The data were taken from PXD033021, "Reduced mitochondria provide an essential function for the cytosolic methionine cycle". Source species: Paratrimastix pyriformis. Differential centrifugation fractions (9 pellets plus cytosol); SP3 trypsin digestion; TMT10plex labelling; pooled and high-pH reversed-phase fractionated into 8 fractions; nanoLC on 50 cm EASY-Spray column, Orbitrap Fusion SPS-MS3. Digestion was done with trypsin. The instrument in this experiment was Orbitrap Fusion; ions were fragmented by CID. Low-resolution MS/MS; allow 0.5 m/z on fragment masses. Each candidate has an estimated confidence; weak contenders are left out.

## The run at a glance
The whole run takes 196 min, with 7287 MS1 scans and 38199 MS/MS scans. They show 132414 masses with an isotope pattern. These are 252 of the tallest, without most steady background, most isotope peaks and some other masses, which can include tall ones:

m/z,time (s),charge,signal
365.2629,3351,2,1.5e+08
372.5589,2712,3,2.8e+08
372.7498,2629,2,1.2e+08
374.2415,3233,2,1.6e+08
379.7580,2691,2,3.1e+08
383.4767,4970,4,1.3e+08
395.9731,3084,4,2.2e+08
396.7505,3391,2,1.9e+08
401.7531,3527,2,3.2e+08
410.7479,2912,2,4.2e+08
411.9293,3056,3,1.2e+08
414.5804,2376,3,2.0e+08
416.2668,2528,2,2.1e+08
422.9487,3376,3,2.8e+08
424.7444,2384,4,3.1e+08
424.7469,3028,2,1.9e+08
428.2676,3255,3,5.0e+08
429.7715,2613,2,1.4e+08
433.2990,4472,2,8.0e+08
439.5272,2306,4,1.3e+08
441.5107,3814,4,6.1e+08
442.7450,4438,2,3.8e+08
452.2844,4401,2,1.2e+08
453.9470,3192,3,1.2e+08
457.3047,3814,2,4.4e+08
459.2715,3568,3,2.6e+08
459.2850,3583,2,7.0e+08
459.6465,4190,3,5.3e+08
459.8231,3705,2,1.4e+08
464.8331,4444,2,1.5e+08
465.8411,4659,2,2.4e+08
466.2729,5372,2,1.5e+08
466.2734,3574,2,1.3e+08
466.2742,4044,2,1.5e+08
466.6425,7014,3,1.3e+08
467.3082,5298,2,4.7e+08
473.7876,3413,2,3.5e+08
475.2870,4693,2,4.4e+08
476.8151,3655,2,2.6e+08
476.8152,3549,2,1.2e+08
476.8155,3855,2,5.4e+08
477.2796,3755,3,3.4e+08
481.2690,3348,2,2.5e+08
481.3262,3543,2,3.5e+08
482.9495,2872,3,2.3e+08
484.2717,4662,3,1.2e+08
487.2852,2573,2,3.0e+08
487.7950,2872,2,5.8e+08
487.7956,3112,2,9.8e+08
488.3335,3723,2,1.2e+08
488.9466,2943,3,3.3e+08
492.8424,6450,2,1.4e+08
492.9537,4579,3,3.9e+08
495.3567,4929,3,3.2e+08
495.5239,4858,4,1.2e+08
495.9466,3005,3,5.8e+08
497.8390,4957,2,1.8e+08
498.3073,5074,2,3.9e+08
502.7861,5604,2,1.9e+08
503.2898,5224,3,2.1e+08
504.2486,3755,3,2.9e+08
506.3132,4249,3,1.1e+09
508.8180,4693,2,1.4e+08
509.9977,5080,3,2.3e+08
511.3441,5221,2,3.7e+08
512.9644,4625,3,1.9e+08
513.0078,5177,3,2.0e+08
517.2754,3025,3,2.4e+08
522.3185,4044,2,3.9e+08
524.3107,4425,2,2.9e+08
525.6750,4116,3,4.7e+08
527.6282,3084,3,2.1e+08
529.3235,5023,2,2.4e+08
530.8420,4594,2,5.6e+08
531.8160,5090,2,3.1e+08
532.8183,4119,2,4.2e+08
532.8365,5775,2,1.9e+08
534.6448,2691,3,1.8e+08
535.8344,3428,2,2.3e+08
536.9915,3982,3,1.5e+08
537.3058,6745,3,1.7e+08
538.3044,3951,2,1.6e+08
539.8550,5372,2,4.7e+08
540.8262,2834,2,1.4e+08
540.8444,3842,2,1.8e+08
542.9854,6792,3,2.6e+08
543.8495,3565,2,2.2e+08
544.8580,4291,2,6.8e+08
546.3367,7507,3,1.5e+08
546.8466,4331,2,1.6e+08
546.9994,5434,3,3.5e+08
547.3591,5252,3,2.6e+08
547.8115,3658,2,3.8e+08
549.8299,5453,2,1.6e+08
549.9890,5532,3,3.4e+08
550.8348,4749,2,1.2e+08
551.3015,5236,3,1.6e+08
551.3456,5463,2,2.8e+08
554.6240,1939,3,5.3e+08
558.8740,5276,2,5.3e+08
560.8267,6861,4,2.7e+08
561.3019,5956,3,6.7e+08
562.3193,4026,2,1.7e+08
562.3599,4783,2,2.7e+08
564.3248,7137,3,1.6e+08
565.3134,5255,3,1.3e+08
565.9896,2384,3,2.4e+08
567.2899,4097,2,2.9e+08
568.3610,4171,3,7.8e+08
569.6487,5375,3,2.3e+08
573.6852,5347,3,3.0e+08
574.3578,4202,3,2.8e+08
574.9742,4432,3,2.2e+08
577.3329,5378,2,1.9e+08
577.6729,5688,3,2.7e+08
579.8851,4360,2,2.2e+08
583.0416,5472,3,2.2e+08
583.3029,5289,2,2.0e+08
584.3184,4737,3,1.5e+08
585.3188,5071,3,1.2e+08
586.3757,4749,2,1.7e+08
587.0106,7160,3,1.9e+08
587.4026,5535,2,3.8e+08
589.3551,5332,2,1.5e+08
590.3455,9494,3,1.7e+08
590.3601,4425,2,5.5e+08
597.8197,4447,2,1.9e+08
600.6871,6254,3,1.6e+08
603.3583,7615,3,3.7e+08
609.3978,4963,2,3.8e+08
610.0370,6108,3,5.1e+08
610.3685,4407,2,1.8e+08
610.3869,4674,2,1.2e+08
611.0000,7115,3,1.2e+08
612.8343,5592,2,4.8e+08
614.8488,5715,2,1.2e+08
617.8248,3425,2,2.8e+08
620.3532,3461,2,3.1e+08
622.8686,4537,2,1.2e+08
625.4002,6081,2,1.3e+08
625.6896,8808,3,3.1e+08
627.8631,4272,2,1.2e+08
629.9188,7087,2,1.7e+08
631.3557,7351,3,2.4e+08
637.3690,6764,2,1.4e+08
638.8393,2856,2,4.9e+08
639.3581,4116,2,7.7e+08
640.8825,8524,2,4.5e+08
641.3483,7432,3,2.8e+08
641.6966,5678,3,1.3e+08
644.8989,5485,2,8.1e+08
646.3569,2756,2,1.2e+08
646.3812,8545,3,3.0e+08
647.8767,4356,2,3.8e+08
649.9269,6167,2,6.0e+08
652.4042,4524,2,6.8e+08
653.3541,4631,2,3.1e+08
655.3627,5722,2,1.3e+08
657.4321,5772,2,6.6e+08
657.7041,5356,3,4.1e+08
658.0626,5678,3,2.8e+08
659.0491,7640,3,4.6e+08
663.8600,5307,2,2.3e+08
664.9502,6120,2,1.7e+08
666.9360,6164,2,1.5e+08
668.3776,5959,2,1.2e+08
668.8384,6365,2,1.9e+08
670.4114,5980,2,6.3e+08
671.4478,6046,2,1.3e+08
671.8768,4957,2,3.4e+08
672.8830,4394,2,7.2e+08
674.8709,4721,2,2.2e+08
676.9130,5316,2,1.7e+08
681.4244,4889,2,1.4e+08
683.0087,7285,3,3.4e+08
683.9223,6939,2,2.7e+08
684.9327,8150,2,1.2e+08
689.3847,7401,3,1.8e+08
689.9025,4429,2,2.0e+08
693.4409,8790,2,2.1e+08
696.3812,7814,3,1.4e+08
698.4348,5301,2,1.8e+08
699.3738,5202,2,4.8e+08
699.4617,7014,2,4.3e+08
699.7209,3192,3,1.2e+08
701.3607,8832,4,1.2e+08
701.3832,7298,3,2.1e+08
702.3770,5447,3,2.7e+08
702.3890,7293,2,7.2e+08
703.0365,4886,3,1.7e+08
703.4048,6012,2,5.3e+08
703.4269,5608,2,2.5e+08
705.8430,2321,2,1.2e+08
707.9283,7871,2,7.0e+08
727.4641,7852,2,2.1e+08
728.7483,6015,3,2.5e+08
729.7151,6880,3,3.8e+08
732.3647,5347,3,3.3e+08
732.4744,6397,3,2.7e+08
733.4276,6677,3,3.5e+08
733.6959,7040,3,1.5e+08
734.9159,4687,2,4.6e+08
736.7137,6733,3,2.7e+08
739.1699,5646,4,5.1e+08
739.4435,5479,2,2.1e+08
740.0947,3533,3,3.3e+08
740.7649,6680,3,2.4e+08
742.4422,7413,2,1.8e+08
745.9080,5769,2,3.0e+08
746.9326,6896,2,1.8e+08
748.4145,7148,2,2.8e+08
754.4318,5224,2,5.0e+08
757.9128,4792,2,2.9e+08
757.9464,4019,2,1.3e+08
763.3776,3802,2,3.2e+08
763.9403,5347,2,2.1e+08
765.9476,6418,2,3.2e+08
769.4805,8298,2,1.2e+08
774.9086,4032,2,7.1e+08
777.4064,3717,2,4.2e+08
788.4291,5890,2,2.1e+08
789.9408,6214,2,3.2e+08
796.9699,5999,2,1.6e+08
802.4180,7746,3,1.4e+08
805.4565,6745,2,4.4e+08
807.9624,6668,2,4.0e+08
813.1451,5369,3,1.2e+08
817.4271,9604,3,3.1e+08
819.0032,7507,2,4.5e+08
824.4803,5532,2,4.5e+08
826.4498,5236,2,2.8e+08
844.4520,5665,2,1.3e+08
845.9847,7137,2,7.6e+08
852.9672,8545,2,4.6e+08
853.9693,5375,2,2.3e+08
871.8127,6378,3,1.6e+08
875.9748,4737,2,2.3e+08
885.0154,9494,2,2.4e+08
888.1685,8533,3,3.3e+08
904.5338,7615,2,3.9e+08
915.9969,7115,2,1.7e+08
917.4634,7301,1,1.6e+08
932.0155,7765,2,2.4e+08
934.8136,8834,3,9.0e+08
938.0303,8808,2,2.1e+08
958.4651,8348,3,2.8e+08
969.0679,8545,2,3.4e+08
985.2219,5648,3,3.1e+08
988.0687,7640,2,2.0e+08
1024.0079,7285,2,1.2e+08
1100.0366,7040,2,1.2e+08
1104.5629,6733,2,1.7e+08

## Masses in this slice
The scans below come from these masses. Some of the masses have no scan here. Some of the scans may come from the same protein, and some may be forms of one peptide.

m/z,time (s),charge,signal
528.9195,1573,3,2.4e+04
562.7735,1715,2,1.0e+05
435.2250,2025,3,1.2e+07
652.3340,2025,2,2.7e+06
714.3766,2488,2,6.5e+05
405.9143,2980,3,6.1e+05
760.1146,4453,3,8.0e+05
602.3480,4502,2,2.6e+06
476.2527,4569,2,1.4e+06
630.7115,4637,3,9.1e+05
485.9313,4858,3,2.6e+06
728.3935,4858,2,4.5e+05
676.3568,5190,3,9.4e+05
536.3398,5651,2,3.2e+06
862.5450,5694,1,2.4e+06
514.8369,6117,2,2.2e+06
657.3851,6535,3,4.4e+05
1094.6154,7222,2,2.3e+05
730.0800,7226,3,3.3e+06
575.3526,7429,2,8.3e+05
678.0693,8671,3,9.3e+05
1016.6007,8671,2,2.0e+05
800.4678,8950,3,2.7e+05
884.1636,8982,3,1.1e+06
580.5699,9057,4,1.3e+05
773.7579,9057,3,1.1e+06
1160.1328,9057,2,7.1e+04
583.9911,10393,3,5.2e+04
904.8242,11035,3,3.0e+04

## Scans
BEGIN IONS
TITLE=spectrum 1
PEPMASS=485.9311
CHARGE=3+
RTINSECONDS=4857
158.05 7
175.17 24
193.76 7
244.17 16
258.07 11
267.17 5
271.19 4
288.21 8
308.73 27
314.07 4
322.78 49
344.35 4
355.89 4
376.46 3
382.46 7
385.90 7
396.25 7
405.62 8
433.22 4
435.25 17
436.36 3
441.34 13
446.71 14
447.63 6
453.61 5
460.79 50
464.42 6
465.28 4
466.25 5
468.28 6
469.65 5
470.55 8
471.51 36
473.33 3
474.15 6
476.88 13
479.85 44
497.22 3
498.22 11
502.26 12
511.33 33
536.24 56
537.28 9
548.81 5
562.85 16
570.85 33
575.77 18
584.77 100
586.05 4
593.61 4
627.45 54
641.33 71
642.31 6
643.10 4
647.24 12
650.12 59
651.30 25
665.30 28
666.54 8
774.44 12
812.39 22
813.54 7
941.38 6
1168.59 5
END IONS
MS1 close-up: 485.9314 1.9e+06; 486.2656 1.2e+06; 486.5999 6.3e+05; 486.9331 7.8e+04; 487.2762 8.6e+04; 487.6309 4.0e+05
Possible peptides: {"[TMT6plex]-REEFETFLR": 0.99}
Protein: L-lysine 2 (PAPYR_7699, A0ABQ8UCH3)
Peak identities:
- y1-NH3, 158.05
- y1, 175.17
- b1 2+, 193.76
- b2 2+, 258.07
- y2-NH3, 271.19
- y2, 288.21
- b3 2+, 322.78
- b4 2+, 396.25
- y3, 435.25
- y3 iso1, 436.36
- b5 2+, 460.79
- y7 2+, 471.51
- p-H2O 3+, 479.85
- b2-H2O, 497.22
- b2-NH3, 498.22
- b6-H2O 2+, 502.26
- b6 2+, 511.33
- y4 or y8 2+, 536.24
- b7-H2O 2+, 575.77
- b7 2+, 584.77
- b8 2+, 641.33
- y5, 665.30
- y6, 812.39
- y6 iso1, 813.54
- y7, 941.38
- b7, 1168.59

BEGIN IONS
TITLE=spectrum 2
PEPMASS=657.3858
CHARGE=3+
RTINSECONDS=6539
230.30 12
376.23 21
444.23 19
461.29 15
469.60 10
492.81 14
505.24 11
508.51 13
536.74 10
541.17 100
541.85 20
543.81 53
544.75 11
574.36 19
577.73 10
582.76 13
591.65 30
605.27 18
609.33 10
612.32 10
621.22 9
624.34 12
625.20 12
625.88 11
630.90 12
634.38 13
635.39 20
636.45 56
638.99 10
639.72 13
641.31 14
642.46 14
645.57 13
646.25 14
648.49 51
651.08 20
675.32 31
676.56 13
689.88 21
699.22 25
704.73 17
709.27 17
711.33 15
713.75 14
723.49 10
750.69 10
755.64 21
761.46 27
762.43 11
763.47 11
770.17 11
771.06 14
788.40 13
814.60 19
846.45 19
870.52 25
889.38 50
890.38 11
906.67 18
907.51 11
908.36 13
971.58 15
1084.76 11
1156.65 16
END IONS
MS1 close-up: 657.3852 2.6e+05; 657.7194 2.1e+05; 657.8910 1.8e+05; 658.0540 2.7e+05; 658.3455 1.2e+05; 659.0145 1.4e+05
Possible peptides: {"[TMT6plex]-LRPLAWDTITIQGTR": 0.99}
Protein: Uncharacterized protein (PAPYR_8862, A0ABQ8UCC4)
Peak identities:
- y4, 461.29
- b7 2+, 541.17
- y5, 574.36
- b8 2+, 591.65
- b9 2+, 648.49
- y6, 675.32
- b10 2+, 699.22
- b4, 709.27
- b11 2+, 755.64
- b5-NH3, 763.47
- y7, 788.40
- y14 2+, 814.60
- y8, 889.38
- y8 iso1, 890.38

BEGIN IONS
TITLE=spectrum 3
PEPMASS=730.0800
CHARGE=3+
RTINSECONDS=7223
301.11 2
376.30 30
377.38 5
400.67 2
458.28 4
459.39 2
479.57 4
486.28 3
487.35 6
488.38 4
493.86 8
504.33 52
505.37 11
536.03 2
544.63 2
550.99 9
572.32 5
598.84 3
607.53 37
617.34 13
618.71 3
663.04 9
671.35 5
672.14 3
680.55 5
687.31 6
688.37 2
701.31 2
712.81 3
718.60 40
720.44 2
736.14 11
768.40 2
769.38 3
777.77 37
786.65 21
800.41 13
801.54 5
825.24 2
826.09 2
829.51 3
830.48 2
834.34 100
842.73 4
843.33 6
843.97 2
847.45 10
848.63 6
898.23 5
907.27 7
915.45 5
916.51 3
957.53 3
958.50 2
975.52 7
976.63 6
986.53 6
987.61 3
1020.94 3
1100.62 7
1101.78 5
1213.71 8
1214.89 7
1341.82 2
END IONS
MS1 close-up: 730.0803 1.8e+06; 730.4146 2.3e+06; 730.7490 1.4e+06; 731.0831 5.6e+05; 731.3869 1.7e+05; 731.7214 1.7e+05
Possible peptides: {"[TMT6plex]-ASAIDIDANLQETLQK[TMT6plex]": 0.99}
Protein: BAR domain-containing protein (PAPYR_800, A0ABQ8UUI1)
Peak identities:
- b1, 301.11
- y1, 376.30
- y1 iso1, 377.38
- y2-H2O, 486.28
- y2-NH3, 487.35
- b8 2+, 493.86
- y2, 504.33
- y2 iso1, 505.37
- b9 2+, 550.99
- b4, 572.32
- b10 2+, 607.53
- y3, 617.34
- b11 2+, 671.35
- b5, 687.31
- b5 iso1, 688.37
- y4, 718.60
- b12 2+, 736.14
- b13-H2O 2+, 777.77
- b13 2+, 786.65
- b6, 800.41
- b6 iso1, 801.54
- y5-H2O, 829.51
- y5, 847.45
- y5 iso1, 848.63
- b7, 915.45
- b7 iso1, 916.51
- y6-H2O, 957.53
- y6, 975.52
- y6 iso1, 976.63
- b8, 986.53
- b8 iso1, 987.61
- b9, 1100.62
- b9 iso1, 1101.78
- b10, 1213.71
- b10 iso1, 1214.89
- b11, 1341.82

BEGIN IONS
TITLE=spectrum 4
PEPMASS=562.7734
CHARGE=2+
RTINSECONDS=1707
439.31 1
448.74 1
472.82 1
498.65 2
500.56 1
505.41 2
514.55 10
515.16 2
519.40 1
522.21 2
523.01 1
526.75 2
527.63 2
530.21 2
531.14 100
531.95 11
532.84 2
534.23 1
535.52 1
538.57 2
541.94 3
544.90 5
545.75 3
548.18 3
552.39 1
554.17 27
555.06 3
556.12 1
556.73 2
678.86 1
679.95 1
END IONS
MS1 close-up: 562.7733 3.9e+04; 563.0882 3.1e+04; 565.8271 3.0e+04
Possible peptides: none found

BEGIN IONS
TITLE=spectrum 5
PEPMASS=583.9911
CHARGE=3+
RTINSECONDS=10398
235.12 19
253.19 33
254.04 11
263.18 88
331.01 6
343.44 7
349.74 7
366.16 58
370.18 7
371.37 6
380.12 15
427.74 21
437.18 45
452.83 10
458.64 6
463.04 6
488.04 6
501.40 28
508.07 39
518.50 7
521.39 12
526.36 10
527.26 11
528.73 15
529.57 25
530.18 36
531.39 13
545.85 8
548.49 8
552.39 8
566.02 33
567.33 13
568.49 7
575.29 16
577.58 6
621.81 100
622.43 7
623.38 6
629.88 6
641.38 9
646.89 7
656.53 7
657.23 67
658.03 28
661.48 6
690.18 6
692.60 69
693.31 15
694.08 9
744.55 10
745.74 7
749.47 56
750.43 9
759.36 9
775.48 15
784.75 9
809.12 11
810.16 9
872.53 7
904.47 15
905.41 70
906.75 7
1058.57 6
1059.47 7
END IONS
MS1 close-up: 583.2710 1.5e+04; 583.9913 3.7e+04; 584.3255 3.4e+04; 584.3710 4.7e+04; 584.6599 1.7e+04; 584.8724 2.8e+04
Possible peptides: {"[TMT6plex]-DLAETLEGLAAALPH": 0.99}
Protein: Nucleolar 27S pre-rRNA processing Urb2/Npa2 C-terminal domain-containing protein (PAPYR_2978, A0ABQ8USQ2)
Peak identities:
- y2-H2O, 235.12
- y2, 253.19
- y3, 366.16
- y4, 437.18
- b7 2+ or a3, 501.40
- y5, 508.07
- b8 2+, 530.18
- b10 2+, 621.81
- y13 2+, 646.89
- b11 2+, 657.23
- b12 2+, 693.31
- y8 or b13 2+, 749.47
- b5, 759.36
- b6, 872.53
- b8, 1058.57

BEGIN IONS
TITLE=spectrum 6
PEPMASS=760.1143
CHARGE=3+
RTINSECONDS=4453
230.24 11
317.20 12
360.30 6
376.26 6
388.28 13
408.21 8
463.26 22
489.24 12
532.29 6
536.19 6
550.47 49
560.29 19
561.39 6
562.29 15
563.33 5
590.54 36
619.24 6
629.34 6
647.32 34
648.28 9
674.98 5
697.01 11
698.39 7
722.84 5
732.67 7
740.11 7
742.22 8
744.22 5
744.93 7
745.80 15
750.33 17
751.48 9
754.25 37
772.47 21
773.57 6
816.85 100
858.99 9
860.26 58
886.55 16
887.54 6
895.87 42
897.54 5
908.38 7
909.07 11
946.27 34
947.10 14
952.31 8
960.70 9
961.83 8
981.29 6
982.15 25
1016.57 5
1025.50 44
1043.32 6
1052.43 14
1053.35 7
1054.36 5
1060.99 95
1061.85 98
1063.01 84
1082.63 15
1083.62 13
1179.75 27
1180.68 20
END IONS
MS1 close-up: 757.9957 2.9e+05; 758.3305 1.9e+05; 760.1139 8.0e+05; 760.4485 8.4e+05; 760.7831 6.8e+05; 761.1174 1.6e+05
Possible peptides: {"[TMT6plex]-SATASPAAGRPPVNPIVSK[TMT6plex]": 0.99}
Protein: Uncharacterized protein (PAPYR_464, A0ABQ8UXL2)
Peak identities:
- b1, 317.20
- a2, 360.30
- y1, 376.26
- b2, 388.28
- b7 2+, 408.21
- y2, 463.26
- b3, 489.24
- a4, 532.29
- b10 2+, 550.47
- b4, 560.29
- b4 iso1, 561.39
- y3, 562.29
- y3 iso1, 563.33
- y9 2+, 590.54
- b5-H2O, 629.34
- b5 or b12 2+, 647.32
- y11 2+ or b13 2+, 697.01
- y12 2+, 732.67
- b14-H2O 2+, 744.93
- y5, 772.47
- y5 iso1, 773.57
- y14 2+, 816.85
- b16 2+, 858.99
- y15 2+, 860.26
- y6, 886.55
- y6 iso1, 887.54
- y16 2+, 895.87
- y17 2+, 946.27
- b18 2+, 952.31
- y8, 1082.63
- y9, 1179.75
- y9 iso1, 1180.68

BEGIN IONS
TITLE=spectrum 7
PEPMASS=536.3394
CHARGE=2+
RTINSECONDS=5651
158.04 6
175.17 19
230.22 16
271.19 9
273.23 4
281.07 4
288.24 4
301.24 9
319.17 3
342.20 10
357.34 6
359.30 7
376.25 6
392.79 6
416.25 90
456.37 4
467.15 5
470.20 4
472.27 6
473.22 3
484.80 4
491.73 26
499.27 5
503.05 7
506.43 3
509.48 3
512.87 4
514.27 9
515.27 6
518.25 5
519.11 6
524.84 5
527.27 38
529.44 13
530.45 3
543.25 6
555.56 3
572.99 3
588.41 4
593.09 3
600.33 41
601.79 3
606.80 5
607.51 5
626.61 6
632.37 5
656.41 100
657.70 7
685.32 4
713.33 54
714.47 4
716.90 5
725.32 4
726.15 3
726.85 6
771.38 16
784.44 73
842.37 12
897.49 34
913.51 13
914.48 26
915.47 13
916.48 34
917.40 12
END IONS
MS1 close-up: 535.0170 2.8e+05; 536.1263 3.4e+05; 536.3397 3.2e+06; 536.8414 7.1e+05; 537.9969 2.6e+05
Possible peptides: {"[TMT6plex]-ADLAIALR": 0.99}
Protein: WD40 repeat protein (PAPYR_4165, A0ABQ8UMS2)
Peak identities:
- y1-NH3, 158.04
- y1, 175.17
- y2-NH3, 271.19
- a1, 273.23
- y2, 288.24
- b1, 301.24
- y3-NH3, 342.20
- y3, 359.30
- b2, 416.25
- y4, 472.27
- p-H2O 2+, 527.27
- b3, 529.44
- b3 iso1, 530.45
- y5, 543.25
- b4, 600.33
- y6, 656.41
- b5, 713.33
- b5 iso1, 714.47
- y7, 771.38
- b6, 784.44
- b7, 897.49

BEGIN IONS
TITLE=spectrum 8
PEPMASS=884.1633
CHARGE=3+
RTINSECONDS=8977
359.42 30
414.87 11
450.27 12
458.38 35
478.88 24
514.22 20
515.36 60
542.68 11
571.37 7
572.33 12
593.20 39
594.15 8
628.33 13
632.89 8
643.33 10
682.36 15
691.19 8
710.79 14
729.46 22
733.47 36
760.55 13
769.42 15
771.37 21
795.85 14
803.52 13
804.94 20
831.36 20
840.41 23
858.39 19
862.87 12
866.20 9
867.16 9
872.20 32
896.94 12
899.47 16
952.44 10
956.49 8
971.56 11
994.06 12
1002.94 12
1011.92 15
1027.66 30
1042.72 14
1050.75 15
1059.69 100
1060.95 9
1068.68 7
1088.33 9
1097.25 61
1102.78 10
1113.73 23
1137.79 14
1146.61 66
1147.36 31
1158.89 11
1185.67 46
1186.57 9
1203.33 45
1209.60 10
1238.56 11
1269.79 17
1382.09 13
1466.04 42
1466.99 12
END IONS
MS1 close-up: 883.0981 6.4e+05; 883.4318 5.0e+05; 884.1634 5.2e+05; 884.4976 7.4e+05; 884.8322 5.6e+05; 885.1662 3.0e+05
Possible peptides: {"[TMT6plex]-EAAAAGAGAGAGTPVGVAALETLGVIAR": 0.99}
Protein: Nucleolar 27S pre-rRNA processing Urb2/Npa2 C-terminal domain-containing protein (PAPYR_2978, A0ABQ8USQ2)
Peak identities:
- y3, 359.42
- y4, 458.38
- y5, 515.36
- b4, 572.33
- y6, 628.33
- b14-H2O 2+, 632.89
- b5, 643.33
- b6-H2O or b15-H2O 2+, 682.36
- b15 2+, 691.19
- y7, 729.46
- y15 2+, 733.47
- b17-H2O 2+, 760.55
- b17 2+, 769.42
- b7, 771.37
- b18 2+, 804.94
- b19 2+ or y8-H2O, 840.41
- y8, 858.39
- b20 2+, 896.94
- b9, 899.47
- b10, 956.49
- y9, 971.56
- b11, 1027.66
- y10, 1042.72
- b23-H2O 2+, 1059.69
- b23 2+, 1068.68
- b24-H2O 2+, 1088.33
- b24 2+, 1097.25
- y11, 1113.73
- b25-H2O 2+ or y27-H2O 2+, 1137.79
- y27 2+ or b25 2+, 1146.61
- b13, 1185.67
- b13 iso1, 1186.57
- b26 2+, 1203.33
- y13, 1269.79
- y15, 1466.04
- y15 iso1, 1466.99

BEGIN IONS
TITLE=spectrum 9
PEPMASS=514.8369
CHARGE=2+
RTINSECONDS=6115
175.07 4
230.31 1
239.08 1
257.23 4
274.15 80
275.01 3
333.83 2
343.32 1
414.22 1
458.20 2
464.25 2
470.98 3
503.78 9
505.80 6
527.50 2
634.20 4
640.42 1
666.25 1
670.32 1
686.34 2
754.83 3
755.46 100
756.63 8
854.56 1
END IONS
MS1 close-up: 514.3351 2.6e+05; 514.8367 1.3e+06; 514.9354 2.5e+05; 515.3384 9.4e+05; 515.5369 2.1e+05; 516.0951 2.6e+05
Possible peptides: {"[TMT6plex]-LALIDVR": 0.99}
Protein: WD40 repeat protein (PAPYR_4165, A0ABQ8UMS2)
Peak identities:
- y1, 175.07
- y2-NH3, 257.23
- y2, 274.15
- b2, 414.22
- p-H2O 2+, 505.80
- b3, 527.50
- b4, 640.42
- b5, 755.46
- b5 iso1, 756.63
- b6, 854.56

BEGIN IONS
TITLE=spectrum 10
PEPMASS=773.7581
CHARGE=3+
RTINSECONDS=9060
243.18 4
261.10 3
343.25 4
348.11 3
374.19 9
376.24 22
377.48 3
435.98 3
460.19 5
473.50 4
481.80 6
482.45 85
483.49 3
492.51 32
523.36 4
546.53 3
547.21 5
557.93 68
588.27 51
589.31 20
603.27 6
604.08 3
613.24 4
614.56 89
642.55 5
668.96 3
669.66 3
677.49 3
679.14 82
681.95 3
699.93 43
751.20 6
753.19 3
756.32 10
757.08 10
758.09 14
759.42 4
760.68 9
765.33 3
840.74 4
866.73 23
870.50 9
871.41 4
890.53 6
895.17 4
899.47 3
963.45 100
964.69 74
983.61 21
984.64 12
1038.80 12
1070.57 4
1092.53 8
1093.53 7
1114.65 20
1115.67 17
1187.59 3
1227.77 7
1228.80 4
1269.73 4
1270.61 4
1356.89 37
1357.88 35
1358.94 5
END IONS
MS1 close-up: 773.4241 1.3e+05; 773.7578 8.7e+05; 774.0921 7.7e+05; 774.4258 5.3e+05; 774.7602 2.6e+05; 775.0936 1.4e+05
Possible peptides: {"[TMT6plex]-AVLLDEIMLEPDYPDK[TMT6plex]": 0.99}
Protein: WD40 repeat protein (PAPYR_4165, A0ABQ8UMS2)
Peak identities:
- y1, 376.24
- y6 2+, 482.45
- b7 2+, 492.51
- b8 2+, 557.93
- y3, 588.27
- y3 iso1, 589.31
- y8 2+, 603.27
- b9 2+, 614.56
- y9 2+, 668.96
- b10 2+, 679.14
- b13 2+, 866.73
- b6, 870.50
- b6 iso1, 871.41
- y6, 963.45
- b7, 983.61
- b7 iso1, 984.64
- y7, 1092.53
- y7 iso1, 1093.53
- b8, 1114.65
- b8 iso1, 1115.67
- y8-H2O, 1187.59
- b9, 1227.77
- b9 iso1, 1228.80
- b10, 1356.89
- b10 iso1, 1357.88

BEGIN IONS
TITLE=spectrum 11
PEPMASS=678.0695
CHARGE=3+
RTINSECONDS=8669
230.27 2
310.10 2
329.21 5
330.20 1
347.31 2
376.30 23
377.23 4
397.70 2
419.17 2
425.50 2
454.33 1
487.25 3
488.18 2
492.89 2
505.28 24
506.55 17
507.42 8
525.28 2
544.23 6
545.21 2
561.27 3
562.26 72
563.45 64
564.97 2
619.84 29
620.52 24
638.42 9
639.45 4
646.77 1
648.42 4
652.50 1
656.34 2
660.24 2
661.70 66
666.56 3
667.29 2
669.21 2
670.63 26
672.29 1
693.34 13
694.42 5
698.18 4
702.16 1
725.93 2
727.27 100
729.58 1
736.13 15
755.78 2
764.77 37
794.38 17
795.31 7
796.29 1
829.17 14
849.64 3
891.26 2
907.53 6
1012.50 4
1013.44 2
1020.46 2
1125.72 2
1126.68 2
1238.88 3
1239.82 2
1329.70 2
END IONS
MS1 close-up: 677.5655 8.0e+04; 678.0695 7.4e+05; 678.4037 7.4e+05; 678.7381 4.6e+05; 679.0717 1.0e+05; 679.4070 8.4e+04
Possible peptides: {"[TMT6plex]-VPVLPNYLITMGEK[TMT6plex]": 0.99}
Protein: L-lysine 2 (PAPYR_7699, A0ABQ8UCH3)
Peak identities:
- b1, 329.21
- y1, 376.30
- y1 iso1, 377.23
- y5 2+, 397.70
- y2-H2O, 487.25
- y2, 505.28
- b7 2+, 506.55
- b3, 525.28
- y3-H2O, 544.23
- y3-H2O iso1, 545.21
- y3, 562.26
- b9 2+, 619.84
- b4, 638.42
- b4 iso1, 639.45
- b10-H2O 2+, 661.70
- b10 2+, 670.63
- y4, 693.34
- y4 iso1, 694.42
- b11-H2O 2+, 727.27
- b11 2+, 736.13
- b12 2+, 764.77
- y5, 794.38
- y5 iso1, 795.31
- b13 2+, 829.17
- b6, 849.64
- y6, 907.53
- b7, 1012.50
- b7 iso1, 1013.44
- b8, 1125.72
- b9, 1238.88
- b9 iso1, 1239.82

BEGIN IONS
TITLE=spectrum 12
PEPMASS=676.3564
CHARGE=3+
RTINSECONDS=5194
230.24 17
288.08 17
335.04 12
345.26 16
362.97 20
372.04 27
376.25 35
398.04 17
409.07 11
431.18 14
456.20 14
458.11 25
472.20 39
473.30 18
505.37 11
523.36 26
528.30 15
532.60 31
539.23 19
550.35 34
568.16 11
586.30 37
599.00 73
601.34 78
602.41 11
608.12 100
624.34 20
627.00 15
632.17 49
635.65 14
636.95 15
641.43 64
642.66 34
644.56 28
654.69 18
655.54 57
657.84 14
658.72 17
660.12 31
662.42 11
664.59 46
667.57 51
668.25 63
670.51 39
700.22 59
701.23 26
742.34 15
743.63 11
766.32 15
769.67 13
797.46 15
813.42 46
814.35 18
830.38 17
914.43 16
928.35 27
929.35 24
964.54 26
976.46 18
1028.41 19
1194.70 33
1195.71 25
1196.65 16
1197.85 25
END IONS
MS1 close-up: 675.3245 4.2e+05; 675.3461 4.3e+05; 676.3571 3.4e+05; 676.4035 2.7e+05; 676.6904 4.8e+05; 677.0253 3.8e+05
Possible peptides: {"[TMT6plex]-AVAGITADANTLVEHC[Carbamidomethyl]R": 0.99}
Protein: Proteasome subunit alpha type (PAPYR_10613, A0ABQ8UAK2)
Peak identities:
- y2, 335.04
- y3, 472.20
- b4, 528.30
- y9 2+, 550.35
- b11-H2O 2+ or y10-H2O 2+, 599.00
- y4, 601.34
- y4 iso1, 602.41
- b11 2+ or y10 2+, 608.12
- b5, 641.43
- b12-H2O 2+, 655.54
- b12 2+, 664.59
- p-H2O 3+, 670.51
- y5, 700.22
- y5 iso1, 701.23
- b6, 742.34
- y6, 813.42
- y7, 914.43
- b8, 928.35
- y8, 1028.41

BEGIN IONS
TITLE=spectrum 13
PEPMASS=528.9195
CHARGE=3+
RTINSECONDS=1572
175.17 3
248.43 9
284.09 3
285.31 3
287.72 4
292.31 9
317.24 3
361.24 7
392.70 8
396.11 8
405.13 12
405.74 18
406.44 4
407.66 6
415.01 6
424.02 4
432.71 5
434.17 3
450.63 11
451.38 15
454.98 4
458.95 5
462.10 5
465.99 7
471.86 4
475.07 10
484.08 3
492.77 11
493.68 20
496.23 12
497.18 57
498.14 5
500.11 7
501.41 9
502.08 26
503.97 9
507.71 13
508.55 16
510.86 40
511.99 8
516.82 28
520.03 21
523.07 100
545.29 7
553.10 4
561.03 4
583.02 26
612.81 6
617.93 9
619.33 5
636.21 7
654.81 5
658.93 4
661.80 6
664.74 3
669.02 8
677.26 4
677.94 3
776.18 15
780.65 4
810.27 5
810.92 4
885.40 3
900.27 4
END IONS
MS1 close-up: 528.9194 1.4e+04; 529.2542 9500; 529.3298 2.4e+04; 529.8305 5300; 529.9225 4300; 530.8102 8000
Possible peptides: {"[TMT6plex]-EHSPEGTGEAEGR": 0.99}
Protein: Nucleolar 27S pre-rRNA processing Urb2/Npa2 C-terminal domain-containing protein (PAPYR_2978, A0ABQ8USQ2)
Peak identities:
- b2 2+, 248.43
- b3 2+, 292.31
- b5 2+, 405.13
- y4-NH3, 415.01
- b7-H2O 2+, 475.07
- b7 2+, 484.08
- y10-H2O 2+, 492.77
- b2, 496.23
- y10 2+, 502.08
- p-H2O 3+, 523.07
- y11 2+, 545.29
- y5, 561.03
- b3, 583.02
- b10 2+, 612.81
- y6, 617.93
- b11 2+, 677.26
- y8, 776.18

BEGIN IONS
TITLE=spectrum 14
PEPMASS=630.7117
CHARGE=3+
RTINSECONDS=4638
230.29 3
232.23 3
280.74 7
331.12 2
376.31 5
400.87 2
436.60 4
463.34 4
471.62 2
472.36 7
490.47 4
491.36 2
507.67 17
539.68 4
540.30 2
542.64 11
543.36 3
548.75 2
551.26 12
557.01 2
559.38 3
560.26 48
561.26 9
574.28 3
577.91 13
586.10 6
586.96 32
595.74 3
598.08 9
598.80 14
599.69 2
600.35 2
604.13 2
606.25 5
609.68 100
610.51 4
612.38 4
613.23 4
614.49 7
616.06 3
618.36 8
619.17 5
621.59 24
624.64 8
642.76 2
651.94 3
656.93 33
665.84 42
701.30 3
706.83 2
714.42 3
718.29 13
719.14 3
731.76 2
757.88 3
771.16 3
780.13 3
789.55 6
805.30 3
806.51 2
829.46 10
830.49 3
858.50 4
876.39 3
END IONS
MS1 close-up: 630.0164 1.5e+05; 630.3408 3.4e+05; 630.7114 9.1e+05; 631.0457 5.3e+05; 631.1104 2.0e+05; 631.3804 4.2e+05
Possible peptides: {"[TMT6plex]-RYPLLAASASAPSK[TMT6plex]": 0.99}
Protein: Nucleolar 27S pre-rRNA processing Urb2/Npa2 C-terminal domain-containing protein (PAPYR_2978, A0ABQ8USQ2)
Peak identities:
- y1, 376.31
- y2, 463.34
- b7 2+, 507.67
- b8 2+, 551.26
- y3, 560.26
- y3 iso1, 561.26
- b9-H2O 2+, 577.91
- b9 2+, 586.96
- a3, 618.36
- b10-H2O 2+, 621.59
- b11-H2O 2+, 656.93
- b11 2+, 665.84
- y5, 718.29
- y5 iso1, 719.14
- y6, 789.55
- y7, 876.39

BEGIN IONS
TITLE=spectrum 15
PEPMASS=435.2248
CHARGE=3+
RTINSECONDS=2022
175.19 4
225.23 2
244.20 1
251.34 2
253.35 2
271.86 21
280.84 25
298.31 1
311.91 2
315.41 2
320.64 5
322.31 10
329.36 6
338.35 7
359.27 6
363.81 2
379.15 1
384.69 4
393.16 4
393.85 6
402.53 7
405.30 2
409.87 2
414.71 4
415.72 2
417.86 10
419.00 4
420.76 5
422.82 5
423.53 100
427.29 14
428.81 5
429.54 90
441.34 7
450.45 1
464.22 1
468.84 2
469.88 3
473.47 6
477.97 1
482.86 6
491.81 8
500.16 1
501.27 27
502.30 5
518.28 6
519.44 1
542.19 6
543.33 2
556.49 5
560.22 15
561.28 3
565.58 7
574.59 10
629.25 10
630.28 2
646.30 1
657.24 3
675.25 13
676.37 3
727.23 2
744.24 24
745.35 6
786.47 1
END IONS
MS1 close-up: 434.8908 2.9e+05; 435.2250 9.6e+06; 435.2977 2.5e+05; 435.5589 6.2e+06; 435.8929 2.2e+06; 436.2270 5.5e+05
Possible peptides: {"[TMT6plex]-EAAQDHTFR": 0.99}
Protein: Proteasome subunit alpha type (PAPYR_10613, A0ABQ8UAK2)
Peak identities:
- y1, 175.19
- y4-H2O 2+, 271.86
- y4 2+, 280.84
- y2, 322.31
- y5 2+, 338.35
- b1, 359.27
- y3, 423.53
- p-H2O 3+, 429.54
- b6 2+, 441.34
- b7 2+, 491.81
- b3, 501.27
- b3 iso1, 502.30
- y4, 560.22
- y4 iso1, 561.28
- b4, 629.25
- b4 iso1, 630.28
- y5, 675.25
- y5 iso1, 676.37
- b5, 744.24
- b5 iso1, 745.35

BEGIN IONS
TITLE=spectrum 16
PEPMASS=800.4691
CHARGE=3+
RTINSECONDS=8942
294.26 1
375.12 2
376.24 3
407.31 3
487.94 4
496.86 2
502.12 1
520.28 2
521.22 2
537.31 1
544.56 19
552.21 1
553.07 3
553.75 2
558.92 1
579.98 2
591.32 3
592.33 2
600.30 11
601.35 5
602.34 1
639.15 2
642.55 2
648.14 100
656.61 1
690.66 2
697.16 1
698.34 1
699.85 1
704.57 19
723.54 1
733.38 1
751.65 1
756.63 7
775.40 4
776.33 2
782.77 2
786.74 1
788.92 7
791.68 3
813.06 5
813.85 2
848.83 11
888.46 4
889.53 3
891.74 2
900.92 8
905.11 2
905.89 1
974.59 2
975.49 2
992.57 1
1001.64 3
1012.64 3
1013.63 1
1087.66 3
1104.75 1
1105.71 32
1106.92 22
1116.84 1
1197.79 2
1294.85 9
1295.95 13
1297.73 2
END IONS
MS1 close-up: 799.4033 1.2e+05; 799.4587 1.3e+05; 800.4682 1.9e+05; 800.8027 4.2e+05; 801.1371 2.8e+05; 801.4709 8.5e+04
Possible peptides: {"[TMT6plex]-DLAAPPPTIPPVIIAPSTPFR": 0.99}
Protein: peptidylprolyl isomerase (PAPYR_9065, A0ABQ8U966)
Peak identities:
- b9-H2O 2+, 544.56
- b4, 600.30
- b4 iso1, 601.35
- y12 2+, 648.14
- y6 or y13 2+, 704.57
- b13 2+, 756.63
- y7, 775.40
- y7 iso1, 776.33
- b14 2+, 813.06
- b15 2+, 848.83
- y8, 888.46
- y8 iso1, 889.53
- y17 2+, 900.92
- b8-H2O, 974.59
- y9, 1001.64
- b9-H2O, 1087.66
- b9, 1105.71
- y11, 1197.79
- y12, 1294.85

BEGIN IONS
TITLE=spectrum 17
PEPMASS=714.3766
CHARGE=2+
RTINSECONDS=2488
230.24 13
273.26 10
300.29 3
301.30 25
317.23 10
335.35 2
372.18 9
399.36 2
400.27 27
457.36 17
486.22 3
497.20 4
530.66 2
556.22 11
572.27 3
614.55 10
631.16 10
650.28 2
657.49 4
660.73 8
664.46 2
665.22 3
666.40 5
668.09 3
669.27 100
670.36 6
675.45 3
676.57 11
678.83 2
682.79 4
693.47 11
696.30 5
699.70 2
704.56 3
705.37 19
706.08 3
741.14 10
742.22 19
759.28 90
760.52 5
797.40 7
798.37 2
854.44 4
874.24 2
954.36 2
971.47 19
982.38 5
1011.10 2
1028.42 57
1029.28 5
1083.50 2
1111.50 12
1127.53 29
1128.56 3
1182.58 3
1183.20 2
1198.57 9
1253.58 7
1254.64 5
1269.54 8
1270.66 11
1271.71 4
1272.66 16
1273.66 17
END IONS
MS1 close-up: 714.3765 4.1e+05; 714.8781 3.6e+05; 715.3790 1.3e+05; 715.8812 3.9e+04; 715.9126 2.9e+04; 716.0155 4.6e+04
Possible peptides: {"[TMT6plex]-AVGPDQGQEAAR": 0.99}
Protein: Nucleolar 27S pre-rRNA processing Urb2/Npa2 C-terminal domain-containing protein (PAPYR_2978, A0ABQ8USQ2)
Peak identities:
- a1, 273.26
- y3-NH3, 300.29
- b1, 301.30
- y3, 317.23
- a2, 372.18
- b2, 400.27
- b3, 457.36
- y9 2+, 486.22
- y5-H2O, 556.22
- y6, 631.16
- b5, 669.27
- b5 iso1, 670.36
- p-H2O 2+, 705.37
- y7-NH3, 742.22
- y7, 759.28
- b6, 797.40
- b6 iso1, 798.37
- b7, 854.44
- y9, 971.47
- b8, 982.38
- y10, 1028.42
- y10 iso1, 1029.28
- a9, 1083.50
- b9, 1111.50
- y11, 1127.53
- y11 iso1, 1128.56
- b10, 1182.58
- b11, 1253.58
- b11 iso1, 1254.64

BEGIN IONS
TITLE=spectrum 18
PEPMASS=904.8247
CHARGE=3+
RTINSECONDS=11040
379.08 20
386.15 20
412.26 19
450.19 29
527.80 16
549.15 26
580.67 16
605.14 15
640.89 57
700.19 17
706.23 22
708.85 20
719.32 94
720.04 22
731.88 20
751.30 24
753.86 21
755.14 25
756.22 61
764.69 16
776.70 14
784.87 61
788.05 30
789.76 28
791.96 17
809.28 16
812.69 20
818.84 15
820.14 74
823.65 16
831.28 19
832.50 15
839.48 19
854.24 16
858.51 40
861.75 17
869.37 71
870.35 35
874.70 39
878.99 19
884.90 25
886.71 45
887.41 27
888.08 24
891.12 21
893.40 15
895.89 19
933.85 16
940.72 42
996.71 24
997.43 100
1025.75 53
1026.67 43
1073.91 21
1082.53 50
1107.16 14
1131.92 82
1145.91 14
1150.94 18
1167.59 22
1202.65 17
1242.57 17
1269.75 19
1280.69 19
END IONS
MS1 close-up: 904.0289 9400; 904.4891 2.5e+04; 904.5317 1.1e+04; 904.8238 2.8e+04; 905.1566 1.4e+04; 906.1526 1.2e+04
Possible peptides: {"[TMT6plex]-GQGAPAAGDVVGAMVGAVAALGLVAGM[Oxidation]R picked at isotope +1": 0.90}
Protein: Nucleolar 27S pre-rRNA processing Urb2/Npa2 C-terminal domain-containing protein (PAPYR_2978, A0ABQ8USQ2)
Peak identities:
- y3, 379.08
- y4, 450.19
- y5, 549.15
- b14 2+, 706.23
- y7, 719.32
- b15 2+, 756.22
- b16 2+, 784.87
- b17 2+, 820.14
- b8, 839.48
- b18 2+, 869.37
- b20 2+, 940.72
- b21 2+, 997.43
- b22 2+, 1025.75
- b23 2+, 1082.53
- b24 2+, 1131.92
- b13, 1280.69

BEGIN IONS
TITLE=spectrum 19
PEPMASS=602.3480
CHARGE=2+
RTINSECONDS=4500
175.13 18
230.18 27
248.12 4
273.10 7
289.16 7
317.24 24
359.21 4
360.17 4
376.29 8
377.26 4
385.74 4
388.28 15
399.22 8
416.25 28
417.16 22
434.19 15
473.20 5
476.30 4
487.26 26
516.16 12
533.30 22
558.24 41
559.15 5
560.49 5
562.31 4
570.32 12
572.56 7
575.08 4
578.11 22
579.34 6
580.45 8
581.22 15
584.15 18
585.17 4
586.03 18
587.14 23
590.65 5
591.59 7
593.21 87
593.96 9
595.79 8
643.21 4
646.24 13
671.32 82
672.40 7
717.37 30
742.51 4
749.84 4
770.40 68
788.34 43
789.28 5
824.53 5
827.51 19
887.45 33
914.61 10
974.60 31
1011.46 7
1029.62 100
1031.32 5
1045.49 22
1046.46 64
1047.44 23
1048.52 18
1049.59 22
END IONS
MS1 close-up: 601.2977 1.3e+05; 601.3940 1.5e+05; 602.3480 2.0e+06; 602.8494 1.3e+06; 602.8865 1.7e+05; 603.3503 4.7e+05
Possible peptides: {"[TMT6plex]-SVAALVGSDR": 0.99}
Protein: BAR domain-containing protein (PAPYR_800, A0ABQ8UUI1)
Peak identities:
- y1, 175.13
- y2-NH3, 273.10
- a1, 289.16
- b1, 317.24
- y3-NH3, 360.17
- a2, 388.28
- b2, 416.25
- y4, 434.19
- b3, 487.26
- y5-NH3, 516.16
- y5, 533.30
- b4, 558.24
- b4 iso1, 559.15
- p-H2O 2+, 593.21
- y6, 646.24
- b5, 671.32
- b5 iso1, 672.40
- y7, 717.37
- a6, 742.51
- b6, 770.40
- y8, 788.34
- y8 iso1, 789.28
- b7, 827.51
- y9, 887.45
- b8, 914.61
- b9-H2O, 1011.46
- b9, 1029.62

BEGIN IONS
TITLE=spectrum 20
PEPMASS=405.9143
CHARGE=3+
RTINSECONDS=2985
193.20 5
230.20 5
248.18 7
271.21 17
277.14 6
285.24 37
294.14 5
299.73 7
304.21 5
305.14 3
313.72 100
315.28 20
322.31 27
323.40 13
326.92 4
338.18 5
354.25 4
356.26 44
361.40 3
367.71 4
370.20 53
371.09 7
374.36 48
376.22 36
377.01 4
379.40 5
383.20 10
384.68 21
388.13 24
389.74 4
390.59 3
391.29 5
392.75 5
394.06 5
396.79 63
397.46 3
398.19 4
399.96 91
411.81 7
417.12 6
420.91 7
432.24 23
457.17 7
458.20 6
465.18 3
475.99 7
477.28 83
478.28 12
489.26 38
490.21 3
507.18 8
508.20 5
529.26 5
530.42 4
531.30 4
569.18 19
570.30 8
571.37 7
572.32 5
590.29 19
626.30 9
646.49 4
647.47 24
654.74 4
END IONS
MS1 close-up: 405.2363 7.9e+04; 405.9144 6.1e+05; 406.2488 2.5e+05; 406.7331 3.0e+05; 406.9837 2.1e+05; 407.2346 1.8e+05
Possible peptides: {"[TMT6plex]-AMHGLTK[TMT6plex]": 0.99}
Protein: Nucleolar 27S pre-rRNA processing Urb2/Npa2 C-terminal domain-containing protein (PAPYR_2978, A0ABQ8USQ2)
Peak identities:
- b3 2+, 285.24
- b4 2+, 313.72
- y4-H2O 2+, 315.28
- b5 2+, 370.20
- y1, 376.22
- y5 2+, 392.75
- p-H2O 3+, 399.96
- b2, 432.24
- y2, 477.28
- y2 iso1, 478.28
- b3, 569.18
- b3 iso1, 570.30
- y3, 590.29
- b4, 626.30
- y4, 647.47

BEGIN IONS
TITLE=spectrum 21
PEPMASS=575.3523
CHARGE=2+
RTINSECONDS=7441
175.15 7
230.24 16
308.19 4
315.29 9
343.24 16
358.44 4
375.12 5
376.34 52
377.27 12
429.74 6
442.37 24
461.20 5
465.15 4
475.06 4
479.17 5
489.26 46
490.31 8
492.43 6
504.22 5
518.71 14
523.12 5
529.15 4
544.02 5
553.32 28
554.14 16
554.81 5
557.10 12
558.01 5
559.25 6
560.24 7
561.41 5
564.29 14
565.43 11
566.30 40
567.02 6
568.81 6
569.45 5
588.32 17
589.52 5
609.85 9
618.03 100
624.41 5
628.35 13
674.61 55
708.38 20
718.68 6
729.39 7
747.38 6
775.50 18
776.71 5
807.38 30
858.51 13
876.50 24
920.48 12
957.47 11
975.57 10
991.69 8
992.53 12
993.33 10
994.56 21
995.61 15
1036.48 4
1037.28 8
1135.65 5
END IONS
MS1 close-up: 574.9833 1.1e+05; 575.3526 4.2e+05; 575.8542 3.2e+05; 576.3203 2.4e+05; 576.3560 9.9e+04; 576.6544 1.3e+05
Possible peptides: {"[TMT6plex]-LVWFTVR": 0.90}
Protein: Nucleolar 27S pre-rRNA processing Urb2/Npa2 C-terminal domain-containing protein (PAPYR_2978, A0ABQ8USQ2)
Peak identities:
- y1, 175.15
- a1, 315.29
- b1, 343.24
- y3, 375.12
- b2, 442.37
- y4-H2O, 504.22
- p-H2O 2+, 566.30
- b3, 628.35
- y5, 708.38
- b4, 775.50
- y6, 807.38
- b5-H2O, 858.51
- b5, 876.50
- b6-H2O, 957.47
- b6, 975.57

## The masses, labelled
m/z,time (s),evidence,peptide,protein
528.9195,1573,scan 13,[TMT6plex]-EHSPEGTGEAEGR,Nucleolar 27S pre-rRNA processing Urb2/Npa2 C-terminal domain-containing protein (A0ABQ8USQ2)
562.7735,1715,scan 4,no label,-
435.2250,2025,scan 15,[TMT6plex]-EAAQDHTFR,Proteasome subunit alpha type (A0ABQ8UAK2)
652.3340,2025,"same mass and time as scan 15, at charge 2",[TMT6plex]-EAAQDHTFR,Proteasome subunit alpha type (A0ABQ8UAK2)
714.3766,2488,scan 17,[TMT6plex]-AVGPDQGQEAAR,Nucleolar 27S pre-rRNA processing Urb2/Npa2 C-terminal domain-containing protein (A0ABQ8USQ2)
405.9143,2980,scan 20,[TMT6plex]-AMHGLTK[TMT6plex],Nucleolar 27S pre-rRNA processing Urb2/Npa2 C-terminal domain-containing protein (A0ABQ8USQ2)
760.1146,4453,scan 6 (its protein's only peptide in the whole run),[TMT6plex]-SATASPAAGRPPVNPIVSK[TMT6plex],Uncharacterized protein (A0ABQ8UXL2) (rests on one peptide)
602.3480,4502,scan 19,[TMT6plex]-SVAALVGSDR,BAR domain-containing protein (A0ABQ8UUI1)
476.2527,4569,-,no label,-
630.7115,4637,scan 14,[TMT6plex]-RYPLLAASASAPSK[TMT6plex],Nucleolar 27S pre-rRNA processing Urb2/Npa2 C-terminal domain-containing protein (A0ABQ8USQ2)
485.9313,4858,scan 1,[TMT6plex]-REEFETFLR,L-lysine 2 (A0ABQ8UCH3)
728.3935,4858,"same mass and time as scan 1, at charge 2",[TMT6plex]-REEFETFLR,L-lysine 2 (A0ABQ8UCH3)
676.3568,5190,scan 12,[TMT6plex]-AVAGITADANTLVEHC[Carbamidomethyl]R,Proteasome subunit alpha type (A0ABQ8UAK2)
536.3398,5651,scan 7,[TMT6plex]-ADLAIALR,WD40 repeat protein (A0ABQ8UMS2)
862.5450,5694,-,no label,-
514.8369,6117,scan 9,[TMT6plex]-LALIDVR,WD40 repeat protein (A0ABQ8UMS2)
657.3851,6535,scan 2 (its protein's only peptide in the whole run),[TMT6plex]-LRPLAWDTITIQGTR,Uncharacterized protein (A0ABQ8UCC4) (rests on one peptide)
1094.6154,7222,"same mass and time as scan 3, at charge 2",[TMT6plex]-ASAIDIDANLQETLQK[TMT6plex],BAR domain-containing protein (A0ABQ8UUI1)
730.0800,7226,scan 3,[TMT6plex]-ASAIDIDANLQETLQK[TMT6plex],BAR domain-containing protein (A0ABQ8UUI1)
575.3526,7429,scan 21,[TMT6plex]-LVWFTVR,Nucleolar 27S pre-rRNA processing Urb2/Npa2 C-terminal domain-containing protein (A0ABQ8USQ2)
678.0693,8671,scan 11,[TMT6plex]-VPVLPNYLITMGEK[TMT6plex],L-lysine 2 (A0ABQ8UCH3)
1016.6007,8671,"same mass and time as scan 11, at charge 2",[TMT6plex]-VPVLPNYLITMGEK[TMT6plex],L-lysine 2 (A0ABQ8UCH3)
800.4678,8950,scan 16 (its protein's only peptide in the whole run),[TMT6plex]-DLAAPPPTIPPVIIAPSTPFR,peptidylprolyl isomerase (A0ABQ8U966) (rests on one peptide)
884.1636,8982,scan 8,[TMT6plex]-EAAAAGAGAGAGTPVGVAALETLGVIAR,Nucleolar 27S pre-rRNA processing Urb2/Npa2 C-terminal domain-containing protein (A0ABQ8USQ2)
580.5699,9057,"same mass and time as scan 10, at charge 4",[TMT6plex]-AVLLDEIMLEPDYPDK[TMT6plex],WD40 repeat protein (A0ABQ8UMS2)
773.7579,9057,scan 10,[TMT6plex]-AVLLDEIMLEPDYPDK[TMT6plex],WD40 repeat protein (A0ABQ8UMS2)
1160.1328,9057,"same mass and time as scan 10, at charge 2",[TMT6plex]-AVLLDEIMLEPDYPDK[TMT6plex],WD40 repeat protein (A0ABQ8UMS2)
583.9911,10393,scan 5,[TMT6plex]-DLAETLEGLAAALPH,Nucleolar 27S pre-rRNA processing Urb2/Npa2 C-terminal domain-containing protein (A0ABQ8USQ2)
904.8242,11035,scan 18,[TMT6plex]-GQGAPAAGDVVGAMVGAVAALGLVAGM[Oxidation]R picked at isotope +1,Nucleolar 27S pre-rRNA processing Urb2/Npa2 C-terminal domain-containing protein (A0ABQ8USQ2)

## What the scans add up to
- Scans 1 and 11: 2 peptides of L-lysine 2 (PAPYR_7699, A0ABQ8UCH3). These scans cover residues 212-220 and 548-561 of its 658 residues.
- Scans 3 and 19: 2 peptides of BAR domain-containing protein (PAPYR_800, A0ABQ8UUI1). These scans cover residues 146-155 and 201-216 of its 288 residues.
- Scans 5, 8, 13, 14, 17, 18, 20 and 21: 8 peptides of Nucleolar 27S pre-rRNA processing Urb2/Npa2 C-terminal domain-containing protein (PAPYR_2978, A0ABQ8USQ2). These scans cover residues 345-358, 818-824, 828-840, 942-956, 1066-1093, 1158-1164 and 1390-1429 of its 1858 residues.
- Scans 7, 9 and 10: 3 peptides of WD40 repeat protein (PAPYR_4165, A0ABQ8UMS2). These scans cover residues 95-101, 194-209 and 316-323 of its 827 residues.
- Scans 12 and 15: 2 peptides of Proteasome subunit alpha type (PAPYR_10613, A0ABQ8UAK2). These scans cover residues 74-99 of its 223 residues.